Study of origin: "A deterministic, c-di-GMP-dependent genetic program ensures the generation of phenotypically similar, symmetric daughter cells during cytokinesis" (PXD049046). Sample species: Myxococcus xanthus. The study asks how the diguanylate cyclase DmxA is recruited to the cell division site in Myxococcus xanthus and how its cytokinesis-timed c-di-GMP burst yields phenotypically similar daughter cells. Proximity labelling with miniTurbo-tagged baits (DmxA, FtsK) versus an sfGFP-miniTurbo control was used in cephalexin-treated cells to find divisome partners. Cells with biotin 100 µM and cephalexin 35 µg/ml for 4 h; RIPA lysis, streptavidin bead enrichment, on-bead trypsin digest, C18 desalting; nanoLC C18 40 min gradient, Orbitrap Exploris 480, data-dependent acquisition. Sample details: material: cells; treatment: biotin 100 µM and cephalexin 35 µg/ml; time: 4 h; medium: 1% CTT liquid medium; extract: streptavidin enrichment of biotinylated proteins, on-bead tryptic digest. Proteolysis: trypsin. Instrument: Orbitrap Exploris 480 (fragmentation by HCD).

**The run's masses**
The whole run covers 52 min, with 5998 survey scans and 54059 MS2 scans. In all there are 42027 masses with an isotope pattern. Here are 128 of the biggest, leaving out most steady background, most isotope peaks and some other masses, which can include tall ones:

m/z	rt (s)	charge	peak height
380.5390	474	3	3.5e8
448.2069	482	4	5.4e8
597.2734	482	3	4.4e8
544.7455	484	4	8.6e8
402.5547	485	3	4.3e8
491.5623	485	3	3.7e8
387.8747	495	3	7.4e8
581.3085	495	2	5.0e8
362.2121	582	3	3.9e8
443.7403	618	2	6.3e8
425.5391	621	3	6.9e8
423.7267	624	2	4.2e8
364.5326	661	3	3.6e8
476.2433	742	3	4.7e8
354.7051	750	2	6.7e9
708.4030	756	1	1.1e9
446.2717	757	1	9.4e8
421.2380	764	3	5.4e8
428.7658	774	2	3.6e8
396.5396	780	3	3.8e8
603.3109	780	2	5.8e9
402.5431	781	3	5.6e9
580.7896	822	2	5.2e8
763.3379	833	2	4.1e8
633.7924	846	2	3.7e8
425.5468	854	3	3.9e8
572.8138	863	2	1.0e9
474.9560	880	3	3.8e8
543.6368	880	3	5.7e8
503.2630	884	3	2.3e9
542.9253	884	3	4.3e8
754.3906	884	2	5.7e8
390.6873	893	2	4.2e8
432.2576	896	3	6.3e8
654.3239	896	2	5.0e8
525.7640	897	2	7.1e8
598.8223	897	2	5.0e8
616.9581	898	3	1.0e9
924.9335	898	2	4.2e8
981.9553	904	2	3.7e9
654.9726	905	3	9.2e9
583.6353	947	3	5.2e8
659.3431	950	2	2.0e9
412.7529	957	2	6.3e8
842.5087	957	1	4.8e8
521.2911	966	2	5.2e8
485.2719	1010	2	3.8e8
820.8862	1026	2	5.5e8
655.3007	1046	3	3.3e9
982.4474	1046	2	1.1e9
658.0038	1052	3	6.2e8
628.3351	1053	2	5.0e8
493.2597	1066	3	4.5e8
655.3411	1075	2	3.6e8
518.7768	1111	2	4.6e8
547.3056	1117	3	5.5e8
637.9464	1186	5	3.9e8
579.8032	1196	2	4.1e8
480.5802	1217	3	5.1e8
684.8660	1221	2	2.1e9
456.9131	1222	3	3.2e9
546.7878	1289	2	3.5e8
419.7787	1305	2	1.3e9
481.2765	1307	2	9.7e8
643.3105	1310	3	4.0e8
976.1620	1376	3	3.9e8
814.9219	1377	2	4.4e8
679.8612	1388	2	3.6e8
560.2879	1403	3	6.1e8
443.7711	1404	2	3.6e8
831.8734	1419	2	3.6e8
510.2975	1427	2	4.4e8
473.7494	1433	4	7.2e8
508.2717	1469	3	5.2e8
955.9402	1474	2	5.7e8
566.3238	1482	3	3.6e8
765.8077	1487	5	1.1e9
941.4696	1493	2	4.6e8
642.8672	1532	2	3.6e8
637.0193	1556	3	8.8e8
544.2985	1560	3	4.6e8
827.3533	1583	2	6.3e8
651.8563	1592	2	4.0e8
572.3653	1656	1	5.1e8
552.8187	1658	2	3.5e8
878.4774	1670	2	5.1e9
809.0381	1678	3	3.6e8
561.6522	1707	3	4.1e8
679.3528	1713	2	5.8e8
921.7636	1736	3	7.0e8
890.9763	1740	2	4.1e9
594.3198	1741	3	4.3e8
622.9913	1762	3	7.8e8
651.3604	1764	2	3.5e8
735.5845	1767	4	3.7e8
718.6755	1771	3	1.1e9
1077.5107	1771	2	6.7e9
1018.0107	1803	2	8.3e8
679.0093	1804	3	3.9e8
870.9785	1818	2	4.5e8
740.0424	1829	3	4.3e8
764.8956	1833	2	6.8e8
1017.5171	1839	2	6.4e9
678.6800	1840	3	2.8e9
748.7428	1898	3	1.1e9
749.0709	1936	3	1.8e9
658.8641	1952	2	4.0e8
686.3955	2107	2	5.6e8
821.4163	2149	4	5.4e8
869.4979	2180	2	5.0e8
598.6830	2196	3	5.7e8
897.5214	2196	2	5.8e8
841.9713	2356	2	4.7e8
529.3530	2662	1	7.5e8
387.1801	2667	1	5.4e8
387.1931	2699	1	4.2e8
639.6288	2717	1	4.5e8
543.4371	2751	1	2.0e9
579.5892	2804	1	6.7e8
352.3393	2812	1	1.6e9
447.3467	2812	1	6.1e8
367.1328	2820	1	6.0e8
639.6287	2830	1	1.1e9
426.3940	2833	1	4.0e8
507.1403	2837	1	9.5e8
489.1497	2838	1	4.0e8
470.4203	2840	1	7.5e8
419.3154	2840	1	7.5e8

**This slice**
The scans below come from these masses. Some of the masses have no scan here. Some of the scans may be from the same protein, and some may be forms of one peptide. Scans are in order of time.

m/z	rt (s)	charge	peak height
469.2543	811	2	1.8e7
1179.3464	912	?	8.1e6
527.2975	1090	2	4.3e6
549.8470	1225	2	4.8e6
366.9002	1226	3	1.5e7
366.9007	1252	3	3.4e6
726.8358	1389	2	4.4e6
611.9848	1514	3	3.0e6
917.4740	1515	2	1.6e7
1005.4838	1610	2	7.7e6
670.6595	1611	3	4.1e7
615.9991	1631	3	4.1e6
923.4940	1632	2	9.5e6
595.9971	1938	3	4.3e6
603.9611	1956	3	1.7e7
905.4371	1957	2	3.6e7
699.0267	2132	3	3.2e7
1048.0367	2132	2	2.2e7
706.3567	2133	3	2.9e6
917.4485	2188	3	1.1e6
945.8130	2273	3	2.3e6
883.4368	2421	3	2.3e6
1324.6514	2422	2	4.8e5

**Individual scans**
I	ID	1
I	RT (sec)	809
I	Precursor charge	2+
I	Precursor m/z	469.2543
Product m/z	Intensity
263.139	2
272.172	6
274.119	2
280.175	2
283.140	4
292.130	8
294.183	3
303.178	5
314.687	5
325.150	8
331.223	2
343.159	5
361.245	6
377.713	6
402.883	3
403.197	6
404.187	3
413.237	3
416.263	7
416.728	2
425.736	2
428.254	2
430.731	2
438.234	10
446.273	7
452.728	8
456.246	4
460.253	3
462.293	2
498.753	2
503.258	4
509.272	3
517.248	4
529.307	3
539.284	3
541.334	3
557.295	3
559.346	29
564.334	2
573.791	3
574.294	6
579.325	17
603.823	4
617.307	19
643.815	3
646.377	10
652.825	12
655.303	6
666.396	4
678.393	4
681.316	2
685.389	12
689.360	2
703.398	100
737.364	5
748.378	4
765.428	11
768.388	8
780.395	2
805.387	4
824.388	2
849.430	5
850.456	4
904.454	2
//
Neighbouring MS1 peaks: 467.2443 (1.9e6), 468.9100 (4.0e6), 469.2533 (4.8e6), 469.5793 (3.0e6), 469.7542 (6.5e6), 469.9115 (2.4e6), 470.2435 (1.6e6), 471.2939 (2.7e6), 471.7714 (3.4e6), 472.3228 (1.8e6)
Proposed peptides:
1. SFGSPTITK - almost certain
Assigned peaks: 361.245 = y3, 462.293 = y4, 559.346 = y5, 280.175 = y5++, 646.377 = y6, 703.398 = y7, 850.456 = y8, 425.736 = y8++, 292.130 = b3, 541.334 = y5-H2O, 314.687 = y6-H2O++, 685.389 = y7-H2O, 416.728 = y8-H2O++, 274.119 = b3-H2O, 460.253 = parent-H2O++, 343.159 = int. GSPT, 413.237 = int. PTIT
Probable second peptide in the scan: ATSVYLAGR, 2+, precursor 469.26. Ions: 303.178 = y3, 416.263 = y4, 579.325 = y5, 678.393 = y6, 765.428 = y7

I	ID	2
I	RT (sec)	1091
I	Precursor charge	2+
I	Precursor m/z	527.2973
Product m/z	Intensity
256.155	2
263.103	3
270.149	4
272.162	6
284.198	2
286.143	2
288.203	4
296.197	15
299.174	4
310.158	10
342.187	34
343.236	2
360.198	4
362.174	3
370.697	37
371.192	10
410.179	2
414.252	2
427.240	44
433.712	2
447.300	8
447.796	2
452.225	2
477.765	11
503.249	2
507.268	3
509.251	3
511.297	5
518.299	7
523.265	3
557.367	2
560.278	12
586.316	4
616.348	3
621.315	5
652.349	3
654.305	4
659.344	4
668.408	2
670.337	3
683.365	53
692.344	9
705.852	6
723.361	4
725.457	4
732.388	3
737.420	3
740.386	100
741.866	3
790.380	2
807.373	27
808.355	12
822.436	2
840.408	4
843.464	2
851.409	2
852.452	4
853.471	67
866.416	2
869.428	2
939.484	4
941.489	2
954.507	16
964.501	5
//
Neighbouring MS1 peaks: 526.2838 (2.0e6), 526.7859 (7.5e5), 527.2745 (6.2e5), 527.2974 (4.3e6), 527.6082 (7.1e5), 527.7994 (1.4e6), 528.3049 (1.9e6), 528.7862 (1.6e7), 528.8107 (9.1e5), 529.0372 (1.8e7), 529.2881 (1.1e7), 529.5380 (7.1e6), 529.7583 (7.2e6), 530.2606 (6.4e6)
Proposed peptides:
1. VTLGPK[Biotin]GR - more likely than not
Assigned peaks: 586.316 = y3, 683.365 = y4, 342.187 = y4++, 740.386 = y5, 370.697 = y5++, 853.471 = y6, 427.240 = y6++, 477.765 = y7++, 723.361 = y5-NH3, 296.197 = b3-H2O, 272.162 = int. TLG, 509.251 = int. GPK[Biotin]

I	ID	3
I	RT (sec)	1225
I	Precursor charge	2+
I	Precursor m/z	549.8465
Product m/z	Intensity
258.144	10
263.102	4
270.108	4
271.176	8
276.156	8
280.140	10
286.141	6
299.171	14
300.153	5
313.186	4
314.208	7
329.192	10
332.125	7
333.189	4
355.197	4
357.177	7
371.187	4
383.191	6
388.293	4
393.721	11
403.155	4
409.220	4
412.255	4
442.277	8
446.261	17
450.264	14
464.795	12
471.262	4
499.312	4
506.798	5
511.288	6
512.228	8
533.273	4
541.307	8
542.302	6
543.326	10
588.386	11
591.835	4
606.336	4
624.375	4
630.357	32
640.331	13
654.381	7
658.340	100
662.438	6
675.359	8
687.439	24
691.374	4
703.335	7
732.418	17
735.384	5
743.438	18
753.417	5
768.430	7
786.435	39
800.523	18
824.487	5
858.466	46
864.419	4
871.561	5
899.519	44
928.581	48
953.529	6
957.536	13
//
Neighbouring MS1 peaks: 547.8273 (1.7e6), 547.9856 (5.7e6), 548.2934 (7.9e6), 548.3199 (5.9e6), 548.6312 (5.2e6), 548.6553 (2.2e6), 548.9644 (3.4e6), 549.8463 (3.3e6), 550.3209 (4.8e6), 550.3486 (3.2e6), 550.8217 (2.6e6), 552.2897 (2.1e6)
Proposed peptides:
1. AVGAIVAELKK - almost certain
Assigned peaks: 388.293 = y3, 687.439 = y6, 800.523 = y7, 871.561 = y8, 928.581 = y9, 464.795 = y9++, 299.171 = b4, 412.255 = b5, 824.487 = b9, 271.176 = a4

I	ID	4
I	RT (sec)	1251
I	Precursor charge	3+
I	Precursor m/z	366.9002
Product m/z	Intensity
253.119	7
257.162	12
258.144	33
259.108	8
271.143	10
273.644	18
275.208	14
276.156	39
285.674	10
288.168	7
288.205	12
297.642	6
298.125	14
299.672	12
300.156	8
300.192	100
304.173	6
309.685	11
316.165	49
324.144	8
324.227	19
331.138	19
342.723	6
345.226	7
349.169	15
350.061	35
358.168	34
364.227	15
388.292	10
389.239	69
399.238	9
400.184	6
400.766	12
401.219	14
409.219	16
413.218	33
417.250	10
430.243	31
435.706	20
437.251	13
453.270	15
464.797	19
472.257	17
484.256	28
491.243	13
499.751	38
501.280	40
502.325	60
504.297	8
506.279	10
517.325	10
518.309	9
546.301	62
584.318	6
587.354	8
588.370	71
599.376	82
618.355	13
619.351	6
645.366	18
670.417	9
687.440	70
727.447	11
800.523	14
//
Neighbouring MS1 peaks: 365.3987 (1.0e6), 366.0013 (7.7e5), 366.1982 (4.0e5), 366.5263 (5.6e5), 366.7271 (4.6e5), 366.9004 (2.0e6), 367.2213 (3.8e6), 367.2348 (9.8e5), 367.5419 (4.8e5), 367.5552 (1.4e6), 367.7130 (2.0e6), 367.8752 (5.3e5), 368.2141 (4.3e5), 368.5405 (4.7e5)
The same neutral mass as scan 3, in a different charge state and at about the same time. Recurring here: that scan's y3, y6, y7 and y9++.
Proposed peptides:
1. AVGAIVAELKK - almost certain
Assigned peaks: 275.208 = y2, 388.292 = y3, 588.370 = y5, 687.440 = y6, 800.523 = y7, 400.766 = y7++, 464.797 = y9++, 670.417 = y6-NH3

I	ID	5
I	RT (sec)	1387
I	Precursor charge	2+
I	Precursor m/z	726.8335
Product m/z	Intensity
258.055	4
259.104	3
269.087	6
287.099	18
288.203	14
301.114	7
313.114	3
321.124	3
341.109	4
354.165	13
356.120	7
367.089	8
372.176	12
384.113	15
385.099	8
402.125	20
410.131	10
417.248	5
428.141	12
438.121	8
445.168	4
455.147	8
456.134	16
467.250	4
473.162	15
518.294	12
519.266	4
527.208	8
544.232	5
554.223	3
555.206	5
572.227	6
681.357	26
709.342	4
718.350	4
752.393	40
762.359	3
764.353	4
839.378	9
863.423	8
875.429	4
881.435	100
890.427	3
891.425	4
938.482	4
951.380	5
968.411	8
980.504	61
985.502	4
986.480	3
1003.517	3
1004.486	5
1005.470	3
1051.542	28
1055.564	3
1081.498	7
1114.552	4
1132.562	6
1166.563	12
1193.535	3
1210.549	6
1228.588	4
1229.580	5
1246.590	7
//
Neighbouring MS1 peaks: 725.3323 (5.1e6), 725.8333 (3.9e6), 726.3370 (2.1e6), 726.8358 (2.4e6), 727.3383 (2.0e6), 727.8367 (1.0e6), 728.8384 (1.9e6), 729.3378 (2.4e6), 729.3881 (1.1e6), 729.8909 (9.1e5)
Proposed peptides:
1. EIELENKFENMG - almost certain
Assigned peaks: 321.124 = y3, 839.378 = y7, 968.411 = y8, 1081.498 = y9, 1210.549 = y10, 372.176 = b3, 1003.517 = b8, 1132.562 = b9, 1246.590 = b10, 951.380 = y8-NH3, 1193.535 = y10-NH3, 354.165 = b3-H2O, 467.250 = b4-H2O, 985.502 = b8-H2O, 986.480 = b8-NH3, 1114.552 = b9-H2O, 1228.588 = b10-H2O, 1229.580 = b10-NH3

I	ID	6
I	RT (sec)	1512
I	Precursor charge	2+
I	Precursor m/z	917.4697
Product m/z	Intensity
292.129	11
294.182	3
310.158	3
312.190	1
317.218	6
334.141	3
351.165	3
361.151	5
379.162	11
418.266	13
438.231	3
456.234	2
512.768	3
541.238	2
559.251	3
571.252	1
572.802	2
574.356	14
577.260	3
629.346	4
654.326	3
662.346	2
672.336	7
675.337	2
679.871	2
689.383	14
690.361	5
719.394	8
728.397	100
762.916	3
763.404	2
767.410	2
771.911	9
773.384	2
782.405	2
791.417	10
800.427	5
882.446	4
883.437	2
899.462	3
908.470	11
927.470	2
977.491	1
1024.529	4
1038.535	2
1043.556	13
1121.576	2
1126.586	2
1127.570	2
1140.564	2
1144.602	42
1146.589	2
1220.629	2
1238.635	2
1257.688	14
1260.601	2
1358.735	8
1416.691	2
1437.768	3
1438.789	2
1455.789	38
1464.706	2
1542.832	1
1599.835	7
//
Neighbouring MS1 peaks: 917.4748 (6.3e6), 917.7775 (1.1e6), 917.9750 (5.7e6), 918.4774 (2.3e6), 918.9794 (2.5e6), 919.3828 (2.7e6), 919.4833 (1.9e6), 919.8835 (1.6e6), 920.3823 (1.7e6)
Against scan 1, this peptide measures about 896.43 Da heavier. Shared peaks include scan 1's b3. Shifted by that mass, divided by the ion's charge: scan 1's y3 to 1257.688 (y10 here), y4 to 1358.735 (y11 here), y5 to 1455.789 (y12 here), y5++ to 728.397 (y12++ here), y6 to 1542.832 (y13 here).
Proposed peptides:
1. SFGSPTITK[Biotin]DGVTVAK - highly likely
Assigned peaks: 317.218 = y3, 418.266 = y4, 574.356 = y6, 689.383 = y7, 1043.556 = y8, 1144.602 = y9, 572.802 = y9++, 1257.688 = y10, 629.346 = y10++, 1358.735 = y11, 679.871 = y11++, 1455.789 = y12, 728.397 = y12++, 1542.832 = y13, 771.911 = y13++, 1599.835 = y14, 800.427 = y14++, 292.129 = b3, 379.162 = b4, 577.260 = b6, 1260.601 = b10, 1416.691 = b12, 1126.586 = y9-H2O, 1437.768 = y12-H2O, 719.394 = y12-H2O++, 763.404 = y13-NH3++, 791.417 = y14-H2O++, 361.151 = b4-H2O, 559.251 = b6-H2O, 672.336 = b7-H2O, 773.384 = b8-H2O, 351.165 = a4, 908.470 = parent-H2O++, 294.182 = int. PTI-H2O, 312.190 = int. PTI, 571.252 = int. TK[Biotin]D, 767.410 = int. PTITK[Biotin]

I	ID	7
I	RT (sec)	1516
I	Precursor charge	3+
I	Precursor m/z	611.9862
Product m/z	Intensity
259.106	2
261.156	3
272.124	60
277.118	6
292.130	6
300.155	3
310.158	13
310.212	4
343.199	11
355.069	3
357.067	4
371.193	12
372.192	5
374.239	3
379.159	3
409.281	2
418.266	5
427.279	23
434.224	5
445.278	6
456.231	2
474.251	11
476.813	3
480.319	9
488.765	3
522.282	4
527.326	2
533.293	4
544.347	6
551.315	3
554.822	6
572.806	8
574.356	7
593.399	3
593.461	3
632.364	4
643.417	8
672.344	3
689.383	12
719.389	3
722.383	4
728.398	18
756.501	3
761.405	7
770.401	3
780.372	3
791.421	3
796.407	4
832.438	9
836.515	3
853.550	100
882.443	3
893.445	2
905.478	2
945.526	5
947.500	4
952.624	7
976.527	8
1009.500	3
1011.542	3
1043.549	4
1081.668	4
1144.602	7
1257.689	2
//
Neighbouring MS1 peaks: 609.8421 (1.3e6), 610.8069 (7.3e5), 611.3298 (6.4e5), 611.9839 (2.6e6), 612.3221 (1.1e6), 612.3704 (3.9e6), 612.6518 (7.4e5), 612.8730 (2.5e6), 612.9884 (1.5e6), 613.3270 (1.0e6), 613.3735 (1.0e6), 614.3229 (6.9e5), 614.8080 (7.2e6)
The same neutral mass as scan 6, at another charge and at about the same time. Recurring here: that scan's y4, y6, y7, y8, y9, y9++, y10 and y12++.
Proposed peptides:
1. SFGSPTITK[Biotin]DGVTVAK - highly likely
Assigned peaks: 418.266 = y4, 574.356 = y6, 689.383 = y7, 1043.549 = y8, 522.282 = y8++, 1144.602 = y9, 572.806 = y9++, 1257.689 = y10, 728.398 = y12++, 292.130 = b3, 379.159 = b4, 719.389 = y12-H2O++, 791.421 = y14-H2O++

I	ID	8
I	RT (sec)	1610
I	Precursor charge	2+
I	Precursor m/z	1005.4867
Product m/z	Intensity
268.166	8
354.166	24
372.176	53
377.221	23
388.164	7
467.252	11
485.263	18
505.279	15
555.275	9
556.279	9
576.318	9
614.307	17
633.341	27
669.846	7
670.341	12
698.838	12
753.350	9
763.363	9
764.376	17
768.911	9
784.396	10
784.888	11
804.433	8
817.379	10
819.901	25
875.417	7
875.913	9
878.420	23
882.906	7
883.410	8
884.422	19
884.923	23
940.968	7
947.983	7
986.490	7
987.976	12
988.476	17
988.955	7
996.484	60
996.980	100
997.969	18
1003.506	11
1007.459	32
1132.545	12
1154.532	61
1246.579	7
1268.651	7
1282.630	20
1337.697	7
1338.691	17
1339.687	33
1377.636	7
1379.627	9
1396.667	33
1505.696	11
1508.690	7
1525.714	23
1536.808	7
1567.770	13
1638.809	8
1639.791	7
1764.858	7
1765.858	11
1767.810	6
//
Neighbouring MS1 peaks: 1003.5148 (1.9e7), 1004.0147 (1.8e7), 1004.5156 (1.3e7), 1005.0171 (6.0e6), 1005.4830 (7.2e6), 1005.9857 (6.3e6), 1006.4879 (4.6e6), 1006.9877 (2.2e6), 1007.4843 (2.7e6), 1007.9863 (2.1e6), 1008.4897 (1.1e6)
Against scan 5, the neutral mass is about 557.31 Da heavier. The peaks in common include scan 5's b3, b8, b9 and b10. Shifted by that mass: that scan's y3 to 878.420 (y8 here), y7 to 1396.667 (y12 here), y8 to 1525.714 (y13 here), y9 to 1638.809 (y14 here).
Proposed peptides:
1. EIELENKFENMGAQMVK - almost certain
Assigned peaks: 377.221 = y3, 505.279 = y4, 576.318 = y5, 633.341 = y6, 764.376 = y7, 878.420 = y8, 1007.459 = y9, 1154.532 = y10, 1282.630 = y11, 1396.667 = y12, 698.838 = y12++, 1525.714 = y13, 763.363 = y13++, 1638.809 = y14, 819.901 = y14++, 884.422 = y15++, 940.968 = y16++, 372.176 = b3, 485.263 = b4, 614.307 = b5, 1003.506 = b8, 1132.545 = b9, 1246.579 = b10, 1377.636 = b11, 1505.696 = b13, 753.350 = b13++, 817.379 = b14++, 882.906 = b15++, 1379.627 = y12-NH3, 1508.690 = y13-NH3, 875.417 = y15-H2O++, 875.913 = y15-NH3++, 354.166 = b3-H2O, 467.252 = b4-H2O, 986.490 = b8-NH3, 996.484 = parent-H2O++, 996.980 = parent-NH3++, 388.164 = int. MGAQ, 883.410 = b15++ isotope, 884.923 = y15++ isotope

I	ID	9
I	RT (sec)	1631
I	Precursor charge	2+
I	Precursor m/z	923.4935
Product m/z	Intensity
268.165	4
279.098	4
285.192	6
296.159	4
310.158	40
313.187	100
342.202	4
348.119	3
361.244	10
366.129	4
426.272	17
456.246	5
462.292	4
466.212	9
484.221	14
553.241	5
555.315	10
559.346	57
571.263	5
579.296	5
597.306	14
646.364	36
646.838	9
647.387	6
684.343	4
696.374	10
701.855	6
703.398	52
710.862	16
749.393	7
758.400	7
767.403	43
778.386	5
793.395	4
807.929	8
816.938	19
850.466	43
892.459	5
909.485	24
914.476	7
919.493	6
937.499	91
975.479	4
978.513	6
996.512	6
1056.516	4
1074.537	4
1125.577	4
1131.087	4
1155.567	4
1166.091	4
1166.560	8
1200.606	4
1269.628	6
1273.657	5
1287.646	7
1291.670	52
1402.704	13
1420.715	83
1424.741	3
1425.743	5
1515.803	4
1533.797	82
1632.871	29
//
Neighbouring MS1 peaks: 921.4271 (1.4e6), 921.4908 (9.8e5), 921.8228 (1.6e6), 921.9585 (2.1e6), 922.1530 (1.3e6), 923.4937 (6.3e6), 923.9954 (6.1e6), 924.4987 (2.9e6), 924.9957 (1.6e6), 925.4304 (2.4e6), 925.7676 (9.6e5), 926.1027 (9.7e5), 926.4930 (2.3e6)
Compared with scan 1, the neutral mass is about 908.48 Da heavier. Recurring here: scan 1's y3, y4, y5, y7 and y8. Shifted by that mass: scan 1's b3 to 1200.606 (b9 here).
Proposed peptides:
1. NVVIEK[Biotin]SFGSPTITK - highly likely
Assigned peaks: 361.244 = y3, 462.292 = y4, 559.346 = y5, 703.398 = y7, 850.466 = y8, 937.499 = y9, 1291.670 = y10, 1420.715 = y11, 710.862 = y11++, 1533.797 = y12, 767.403 = y12++, 1632.871 = y13, 816.938 = y13++, 313.187 = b3, 426.272 = b4, 555.315 = b5, 909.485 = b6, 996.512 = b7, 1200.606 = b9, 1287.646 = b10, 919.493 = y9-H2O, 1273.657 = y10-H2O, 1402.704 = y11-H2O, 701.855 = y11-H2O++, 758.400 = y12-H2O++, 807.929 = y13-H2O++, 296.159 = b3-NH3, 892.459 = b6-NH3, 978.513 = b7-H2O, 1125.577 = b8-H2O, 1269.628 = b10-H2O, 684.343 = b11-NH3++, 285.192 = a3, 342.202 = int. VIE, 466.212 = int. EK[Biotin]-H2O, 484.221 = int. EK[Biotin], 579.296 = int. IEK[Biotin]-H2O, 597.306 = int. IEK[Biotin], 696.374 = int. VIEK[Biotin]

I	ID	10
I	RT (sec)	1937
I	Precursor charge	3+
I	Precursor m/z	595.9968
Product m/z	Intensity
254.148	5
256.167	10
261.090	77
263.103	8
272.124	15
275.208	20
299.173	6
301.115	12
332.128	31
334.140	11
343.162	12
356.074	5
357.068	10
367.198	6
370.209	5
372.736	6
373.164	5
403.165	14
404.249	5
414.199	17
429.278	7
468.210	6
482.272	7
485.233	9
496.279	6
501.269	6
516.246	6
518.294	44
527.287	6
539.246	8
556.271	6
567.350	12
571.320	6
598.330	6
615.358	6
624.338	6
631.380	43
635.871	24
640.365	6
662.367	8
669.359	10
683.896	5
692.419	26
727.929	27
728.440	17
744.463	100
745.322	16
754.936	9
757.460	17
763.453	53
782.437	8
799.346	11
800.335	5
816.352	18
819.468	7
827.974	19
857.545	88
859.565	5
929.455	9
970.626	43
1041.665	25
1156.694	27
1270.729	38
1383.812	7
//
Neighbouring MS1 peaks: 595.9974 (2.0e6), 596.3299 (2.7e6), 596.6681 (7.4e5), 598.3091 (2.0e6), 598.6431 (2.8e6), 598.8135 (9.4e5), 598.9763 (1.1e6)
Proposed peptides:
1. MEAALNDALILINEKK - almost certain
Assigned peaks: 275.208 = y2, 404.249 = y3, 518.294 = y4, 631.380 = y5, 744.463 = y6, 372.736 = y6++, 857.545 = y7, 429.278 = y7++, 970.626 = y8, 1041.665 = y9, 1156.694 = y10, 1270.729 = y11, 635.871 = y11++, 1383.812 = y12, 692.419 = y12++, 727.929 = y13++, 763.453 = y14++, 827.974 = y15++, 261.090 = b2, 332.128 = b3, 403.165 = b4, 516.246 = b5, 745.322 = b7, 816.352 = b8, 929.455 = b9, 501.269 = y4-NH3, 683.896 = y12-NH3++, 754.936 = y14-NH3++, 819.468 = y15-NH3++, 256.167 = int. AAL, 272.124 = int. EAA, 299.173 = int. ALN, 301.115 = int. NDA, 343.162 = int. LND, 370.209 = int. AALN, 414.199 = int. ALND

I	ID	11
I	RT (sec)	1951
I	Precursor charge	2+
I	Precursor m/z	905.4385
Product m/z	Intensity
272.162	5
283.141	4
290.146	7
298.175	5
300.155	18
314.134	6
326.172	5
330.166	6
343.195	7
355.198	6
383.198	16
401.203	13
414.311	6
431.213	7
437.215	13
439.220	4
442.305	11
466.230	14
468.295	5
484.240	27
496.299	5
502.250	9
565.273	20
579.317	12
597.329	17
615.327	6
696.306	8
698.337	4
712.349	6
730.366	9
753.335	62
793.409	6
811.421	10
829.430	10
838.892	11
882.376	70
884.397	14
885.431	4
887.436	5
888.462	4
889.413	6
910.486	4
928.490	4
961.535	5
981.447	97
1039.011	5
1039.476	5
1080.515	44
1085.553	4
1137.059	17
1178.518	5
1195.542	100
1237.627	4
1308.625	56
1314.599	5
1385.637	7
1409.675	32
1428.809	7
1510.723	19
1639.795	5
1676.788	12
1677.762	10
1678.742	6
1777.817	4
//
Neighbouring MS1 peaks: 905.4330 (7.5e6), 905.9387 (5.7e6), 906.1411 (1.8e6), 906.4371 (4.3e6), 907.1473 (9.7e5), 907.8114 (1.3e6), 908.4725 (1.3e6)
Proposed peptides:
1. GLETTLDVVEGMQFDR - almost certain
Assigned peaks: 290.146 = y2, 437.215 = y3, 565.273 = y4, 753.335 = y6, 882.376 = y7, 981.447 = y8, 1080.515 = y9, 1195.542 = y10, 1308.625 = y11, 1409.675 = y12, 1510.723 = y13, 300.155 = b3, 401.203 = b4, 502.250 = b5, 730.366 = b7, 829.430 = b8, 928.490 = b9, 1178.518 = y10-NH3, 484.240 = b5-H2O, 597.329 = b6-H2O, 712.349 = b7-H2O, 811.421 = b8-H2O, 910.486 = b9-H2O, 272.162 = a3, 330.166 = int. TLD, 431.213 = int. TTLD
Probable second peptide in the scan: KLTVPVWITPGHADDTVTMSLGYGR, 3+, precursor 905.47. Ions: 442.305 = b4, 1314.599 = y12, 1385.637 = y13, 1777.817 = y17

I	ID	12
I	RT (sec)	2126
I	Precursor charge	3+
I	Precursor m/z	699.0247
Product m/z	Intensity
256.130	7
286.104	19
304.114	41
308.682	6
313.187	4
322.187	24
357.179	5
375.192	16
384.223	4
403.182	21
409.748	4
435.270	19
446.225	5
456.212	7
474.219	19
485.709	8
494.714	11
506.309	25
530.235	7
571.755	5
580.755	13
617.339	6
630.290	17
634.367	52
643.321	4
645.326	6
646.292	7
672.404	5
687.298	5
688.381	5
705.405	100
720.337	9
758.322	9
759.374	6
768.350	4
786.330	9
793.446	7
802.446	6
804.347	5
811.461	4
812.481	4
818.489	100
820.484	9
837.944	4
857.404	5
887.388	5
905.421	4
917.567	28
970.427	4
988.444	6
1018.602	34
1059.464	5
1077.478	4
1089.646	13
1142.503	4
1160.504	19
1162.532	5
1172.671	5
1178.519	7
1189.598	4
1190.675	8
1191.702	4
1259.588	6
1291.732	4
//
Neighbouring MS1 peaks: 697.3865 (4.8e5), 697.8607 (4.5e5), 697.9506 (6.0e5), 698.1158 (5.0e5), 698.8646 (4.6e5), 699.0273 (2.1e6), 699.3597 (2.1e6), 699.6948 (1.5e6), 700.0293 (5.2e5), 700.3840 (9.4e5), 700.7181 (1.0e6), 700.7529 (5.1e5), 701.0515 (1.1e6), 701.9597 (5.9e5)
Proposed peptides:
1. TSDVAGDGTTTATVLAQAIFR - almost certain
Assigned peaks: 322.187 = y2, 435.270 = y3, 506.309 = y4, 634.367 = y5, 705.405 = y6, 818.489 = y7, 409.748 = y7++, 917.567 = y8, 1018.602 = y9, 1089.646 = y10, 1291.732 = y12, 304.114 = b3, 403.182 = b4, 474.219 = b5, 804.347 = b9, 1077.478 = b12, 1178.519 = b13, 617.339 = y5-NH3, 688.381 = y6-NH3, 1172.671 = y11-H2O, 837.944 = y17-H2O++, 286.104 = b3-H2O, 456.212 = b5-H2O, 786.330 = b9-H2O, 1059.464 = b12-H2O, 1160.504 = b13-H2O, 1259.588 = b14-H2O, 446.225 = a5, 313.187 = int. LAQ, 384.223 = int. LAQA

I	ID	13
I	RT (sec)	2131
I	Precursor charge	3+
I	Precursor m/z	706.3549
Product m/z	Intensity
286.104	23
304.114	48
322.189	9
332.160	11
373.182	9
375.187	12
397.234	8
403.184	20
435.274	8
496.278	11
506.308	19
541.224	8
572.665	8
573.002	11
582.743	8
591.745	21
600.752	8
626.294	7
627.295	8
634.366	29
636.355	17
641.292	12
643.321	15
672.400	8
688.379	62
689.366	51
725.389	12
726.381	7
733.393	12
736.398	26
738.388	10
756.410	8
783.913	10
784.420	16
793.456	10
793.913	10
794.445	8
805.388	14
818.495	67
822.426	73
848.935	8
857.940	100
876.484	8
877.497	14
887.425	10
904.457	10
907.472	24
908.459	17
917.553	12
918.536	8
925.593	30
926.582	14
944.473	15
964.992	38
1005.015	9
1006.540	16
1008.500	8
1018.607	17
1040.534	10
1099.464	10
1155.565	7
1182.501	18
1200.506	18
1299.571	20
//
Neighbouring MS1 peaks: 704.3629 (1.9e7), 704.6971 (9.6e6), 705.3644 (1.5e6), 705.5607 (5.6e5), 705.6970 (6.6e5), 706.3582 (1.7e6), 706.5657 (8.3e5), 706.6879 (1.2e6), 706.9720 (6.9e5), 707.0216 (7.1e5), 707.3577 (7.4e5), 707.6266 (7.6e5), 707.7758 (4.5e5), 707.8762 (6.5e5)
Against scan 12, the neutral mass is about 21.99 Da heavier. Recurring here: scan 12's b4, y2, y3, y4, y5, y7, y8 and y9. Shifted by that mass: scan 12's b12 to 1099.464, b13 to 1200.506.
Proposed peptides:
1. TSDVAGDGTTTATVLAQAIFR, carrying a sodium ion in place of a proton (+21.982 Da) at an undetermined site - highly likely
Assigned peaks: 322.189 = y2, 435.274 = y3, 506.308 = y4, 634.366 = y5, 818.495 = y7, 917.553 = y8, 1018.607 = y9, 793.913 = y15++, 822.426 = y16++, 857.940 = y17++, 907.472 = y18++, 964.992 = y19++, 1008.500 = y20++, 304.114 = b3, 403.184 = b4, 1099.464 = b12, 1200.506 = b13, 1299.571 = b14, 688.379 = y6-NH3, 848.935 = y17-H2O++, 286.104 = b3-H2O, 1182.501 = b13-H2O, 375.187 = a4

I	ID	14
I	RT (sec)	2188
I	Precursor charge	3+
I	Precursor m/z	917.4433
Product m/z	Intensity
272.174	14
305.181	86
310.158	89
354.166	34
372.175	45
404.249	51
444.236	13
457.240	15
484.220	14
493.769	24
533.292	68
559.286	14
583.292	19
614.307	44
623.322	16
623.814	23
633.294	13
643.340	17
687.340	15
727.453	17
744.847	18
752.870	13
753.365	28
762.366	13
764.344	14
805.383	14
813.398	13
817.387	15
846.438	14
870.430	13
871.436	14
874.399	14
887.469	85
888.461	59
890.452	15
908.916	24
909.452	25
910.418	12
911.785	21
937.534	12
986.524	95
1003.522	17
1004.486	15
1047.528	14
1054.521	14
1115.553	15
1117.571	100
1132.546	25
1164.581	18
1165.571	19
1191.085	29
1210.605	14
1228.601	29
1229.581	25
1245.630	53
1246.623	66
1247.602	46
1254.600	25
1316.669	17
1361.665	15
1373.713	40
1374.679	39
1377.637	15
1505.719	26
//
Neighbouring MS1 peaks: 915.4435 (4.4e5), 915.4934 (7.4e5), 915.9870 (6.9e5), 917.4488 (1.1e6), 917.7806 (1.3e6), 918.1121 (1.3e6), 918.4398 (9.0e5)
Relative to scan 8, this peptide measures about 740.35 Da heavier. Shared peaks include scan 8's b3, b5, b8, b9, b11, b13, b13++ and b14++. Moved by the same mass, divided by the ion's charge: scan 8's y3 to 1117.571 (y8 here), y4 to 1245.630 (y9 here), y5 to 1316.669 (y10 here), y6 to 1373.713 (y11 here), y15++ to 1254.600 (y20++ here).
Proposed peptides:
1. EIELENKFENMGAQMVK[Biotin]EVASK - highly likely
Assigned peaks: 305.181 = y3, 404.249 = y4, 533.292 = y5, 887.469 = y6, 444.236 = y6++, 986.524 = y7, 493.769 = y7++, 1117.571 = y8, 559.286 = y8++, 1245.630 = y9, 623.322 = y9++, 1316.669 = y10, 1373.713 = y11, 687.340 = y11++, 752.870 = y12++, 874.399 = y14++, 1254.600 = y20++, 372.175 = b3, 614.307 = b5, 1003.522 = b8, 1132.546 = b9, 1377.637 = b11, 1505.719 = b13, 753.365 = b13++, 817.387 = b14++, 870.430 = y6-NH3, 354.166 = b3-H2O, 1228.601 = b10-H2O, 1229.581 = b10-NH3, 744.847 = b13-NH3++, 911.785 = parent-NH3+++, 484.220 = int. K[Biotin]E, 583.292 = int. VK[Biotin]E, 871.436 = y6-NH3 isotope, 1246.623 = y9 isotope

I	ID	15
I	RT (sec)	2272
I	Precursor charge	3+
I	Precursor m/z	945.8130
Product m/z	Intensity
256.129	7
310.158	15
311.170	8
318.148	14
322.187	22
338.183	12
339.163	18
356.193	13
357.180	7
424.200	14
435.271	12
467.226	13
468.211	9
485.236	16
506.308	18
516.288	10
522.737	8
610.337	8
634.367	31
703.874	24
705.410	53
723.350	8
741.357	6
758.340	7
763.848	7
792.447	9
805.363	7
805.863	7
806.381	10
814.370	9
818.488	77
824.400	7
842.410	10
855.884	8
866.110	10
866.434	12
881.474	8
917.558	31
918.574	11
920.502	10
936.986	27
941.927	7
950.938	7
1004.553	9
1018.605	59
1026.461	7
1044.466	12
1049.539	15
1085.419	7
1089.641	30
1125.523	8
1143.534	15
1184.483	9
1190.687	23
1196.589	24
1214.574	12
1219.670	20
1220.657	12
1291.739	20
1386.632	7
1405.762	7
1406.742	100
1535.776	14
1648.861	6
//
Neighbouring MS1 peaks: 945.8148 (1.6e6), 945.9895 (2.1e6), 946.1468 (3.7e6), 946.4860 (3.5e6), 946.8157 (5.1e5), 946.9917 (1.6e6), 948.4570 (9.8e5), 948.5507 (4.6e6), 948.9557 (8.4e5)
Relative to scan 12, this peptide measures about 740.36 Da heavier. Recurring here: that scan's y4, y5, y6, y7, y8, y9, y10 and y12. Shifted by that mass: that scan's b3 to 1044.466 (b8 here), b4 to 1143.534 (b9 here), b5 to 1214.574 (b10 here).
Proposed peptides:
1. EVASK[Biotin]TSDVAGDGTTTATVLAQAIFR - highly likely
Assigned peaks: 322.187 = y2, 435.271 = y3, 506.308 = y4, 634.367 = y5, 705.410 = y6, 818.488 = y7, 917.558 = y8, 1018.605 = y9, 1089.641 = y10, 1190.687 = y11, 1291.739 = y12, 741.357 = b5, 842.410 = b6, 1044.466 = b8, 522.737 = b8++, 1143.534 = b9, 1214.574 = b10, 1386.632 = b12, 723.350 = b5-H2O, 824.400 = b6-H2O, 1026.461 = b8-H2O, 1125.523 = b9-H2O, 763.848 = b14-H2O++, 814.370 = b15-H2O++, 950.938 = b18-H2O++

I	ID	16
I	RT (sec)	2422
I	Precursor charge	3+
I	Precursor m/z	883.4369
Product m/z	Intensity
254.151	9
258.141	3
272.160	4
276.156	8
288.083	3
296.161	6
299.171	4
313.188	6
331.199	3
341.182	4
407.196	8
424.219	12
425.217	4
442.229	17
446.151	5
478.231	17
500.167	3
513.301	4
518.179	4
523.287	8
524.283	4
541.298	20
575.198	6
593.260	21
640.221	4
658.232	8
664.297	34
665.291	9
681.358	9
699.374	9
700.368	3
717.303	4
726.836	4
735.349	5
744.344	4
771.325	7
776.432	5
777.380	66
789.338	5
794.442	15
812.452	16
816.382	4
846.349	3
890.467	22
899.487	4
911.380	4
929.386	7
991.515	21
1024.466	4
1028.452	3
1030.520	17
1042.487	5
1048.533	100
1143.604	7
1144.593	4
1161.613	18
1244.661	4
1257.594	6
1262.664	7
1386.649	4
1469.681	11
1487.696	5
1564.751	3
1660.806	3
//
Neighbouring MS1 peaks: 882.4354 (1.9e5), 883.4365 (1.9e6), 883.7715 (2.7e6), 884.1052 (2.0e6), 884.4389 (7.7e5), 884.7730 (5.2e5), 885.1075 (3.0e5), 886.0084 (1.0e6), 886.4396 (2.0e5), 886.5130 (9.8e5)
Proposed peptides:
1. EIAQVGTISAN[Deamidated]GDETIGTIIADAMEK - highly likely
Assigned peaks: 276.156 = y2, 407.196 = y3, 478.231 = y4, 593.260 = y5, 664.297 = y6, 777.380 = y7, 890.467 = y8, 991.515 = y9, 1048.533 = y10, 1161.613 = y11, 1262.664 = y12, 442.229 = b4, 541.298 = b5, 699.374 = b7, 812.452 = b8, 899.487 = b9, 1257.594 = b13, 1386.649 = b14, 1487.696 = b15, 258.141 = y2-H2O, 1030.520 = y10-H2O, 1143.604 = y11-H2O, 1144.593 = y11-NH3, 1244.661 = y12-H2O, 296.161 = b3-H2O, 424.219 = b4-H2O, 523.287 = b5-H2O, 681.358 = b7-H2O, 794.442 = b8-H2O, 1469.681 = b15-H2O, 513.301 = a5, 254.151 = int. GTI-H2O, 272.160 = int. GTI, 288.083 = int. N[Deamidated]GD, 299.171 = int. AQV, 313.188 = int. IAQ

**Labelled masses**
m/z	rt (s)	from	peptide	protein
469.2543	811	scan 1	SFGSPTITK	groEL2 (or a close relative)
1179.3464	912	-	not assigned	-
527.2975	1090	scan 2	VTLGPK[Biotin]GR (uncertain)	groEL2 (or a close relative), if the peptide is right
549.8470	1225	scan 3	AVGAIVAELKK	groEL2
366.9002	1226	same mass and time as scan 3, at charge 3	AVGAIVAELKK	groEL2
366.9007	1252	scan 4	AVGAIVAELKK	groEL2
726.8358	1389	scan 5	EIELENKFENMG	groEL2
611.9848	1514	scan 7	SFGSPTITK[Biotin]DGVTVAK	groEL2 (or a close relative)
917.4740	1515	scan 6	SFGSPTITK[Biotin]DGVTVAK	groEL2 (or a close relative)
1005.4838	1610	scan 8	EIELENKFENMGAQMVK	groEL2
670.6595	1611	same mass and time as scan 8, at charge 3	EIELENKFENMGAQMVK	groEL2
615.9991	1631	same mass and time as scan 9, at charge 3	NVVIEK[Biotin]SFGSPTITK	groEL2 (or a close relative)
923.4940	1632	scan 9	NVVIEK[Biotin]SFGSPTITK	groEL2 (or a close relative)
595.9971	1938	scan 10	MEAALNDALILINEKK	groEL2
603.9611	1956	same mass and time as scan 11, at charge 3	GLETTLDVVEGMQFDR	groEL2 (or a close relative)
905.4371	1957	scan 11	GLETTLDVVEGMQFDR	groEL2 (or a close relative)
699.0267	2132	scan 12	TSDVAGDGTTTATVLAQAIFR	groEL2
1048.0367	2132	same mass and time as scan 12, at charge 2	TSDVAGDGTTTATVLAQAIFR	groEL2
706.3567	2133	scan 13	TSDVAGDGTTTATVLAQAIFR, carrying a sodium ion in place of a proton (+21.982 Da) at an undetermined site	groEL2
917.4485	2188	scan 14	EIELENKFENMGAQMVK[Biotin]EVASK	groEL2
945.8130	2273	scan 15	EVASK[Biotin]TSDVAGDGTTTATVLAQAIFR	groEL2
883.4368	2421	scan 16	EIAQVGTISAN[Deamidated]GDETIGTIIADAMEK	groEL2
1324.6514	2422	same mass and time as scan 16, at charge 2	EIAQVGTISAN[Deamidated]GDETIGTIIADAMEK	groEL2

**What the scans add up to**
- Scans 1, 3, 4, 5, 6, 7, 8, 9, 10, 11, 12, 13, 14, 15 and 16: 12 peptides of Chaperonin GroEL 2 (groEL2, Q1D2S1). These scans cover residues 36-100, 122-132, 142-167, 181-196 and 210-225 of its 549 residues. 4 of the peptides could also come from a close relative. Scan 2 may belong here too.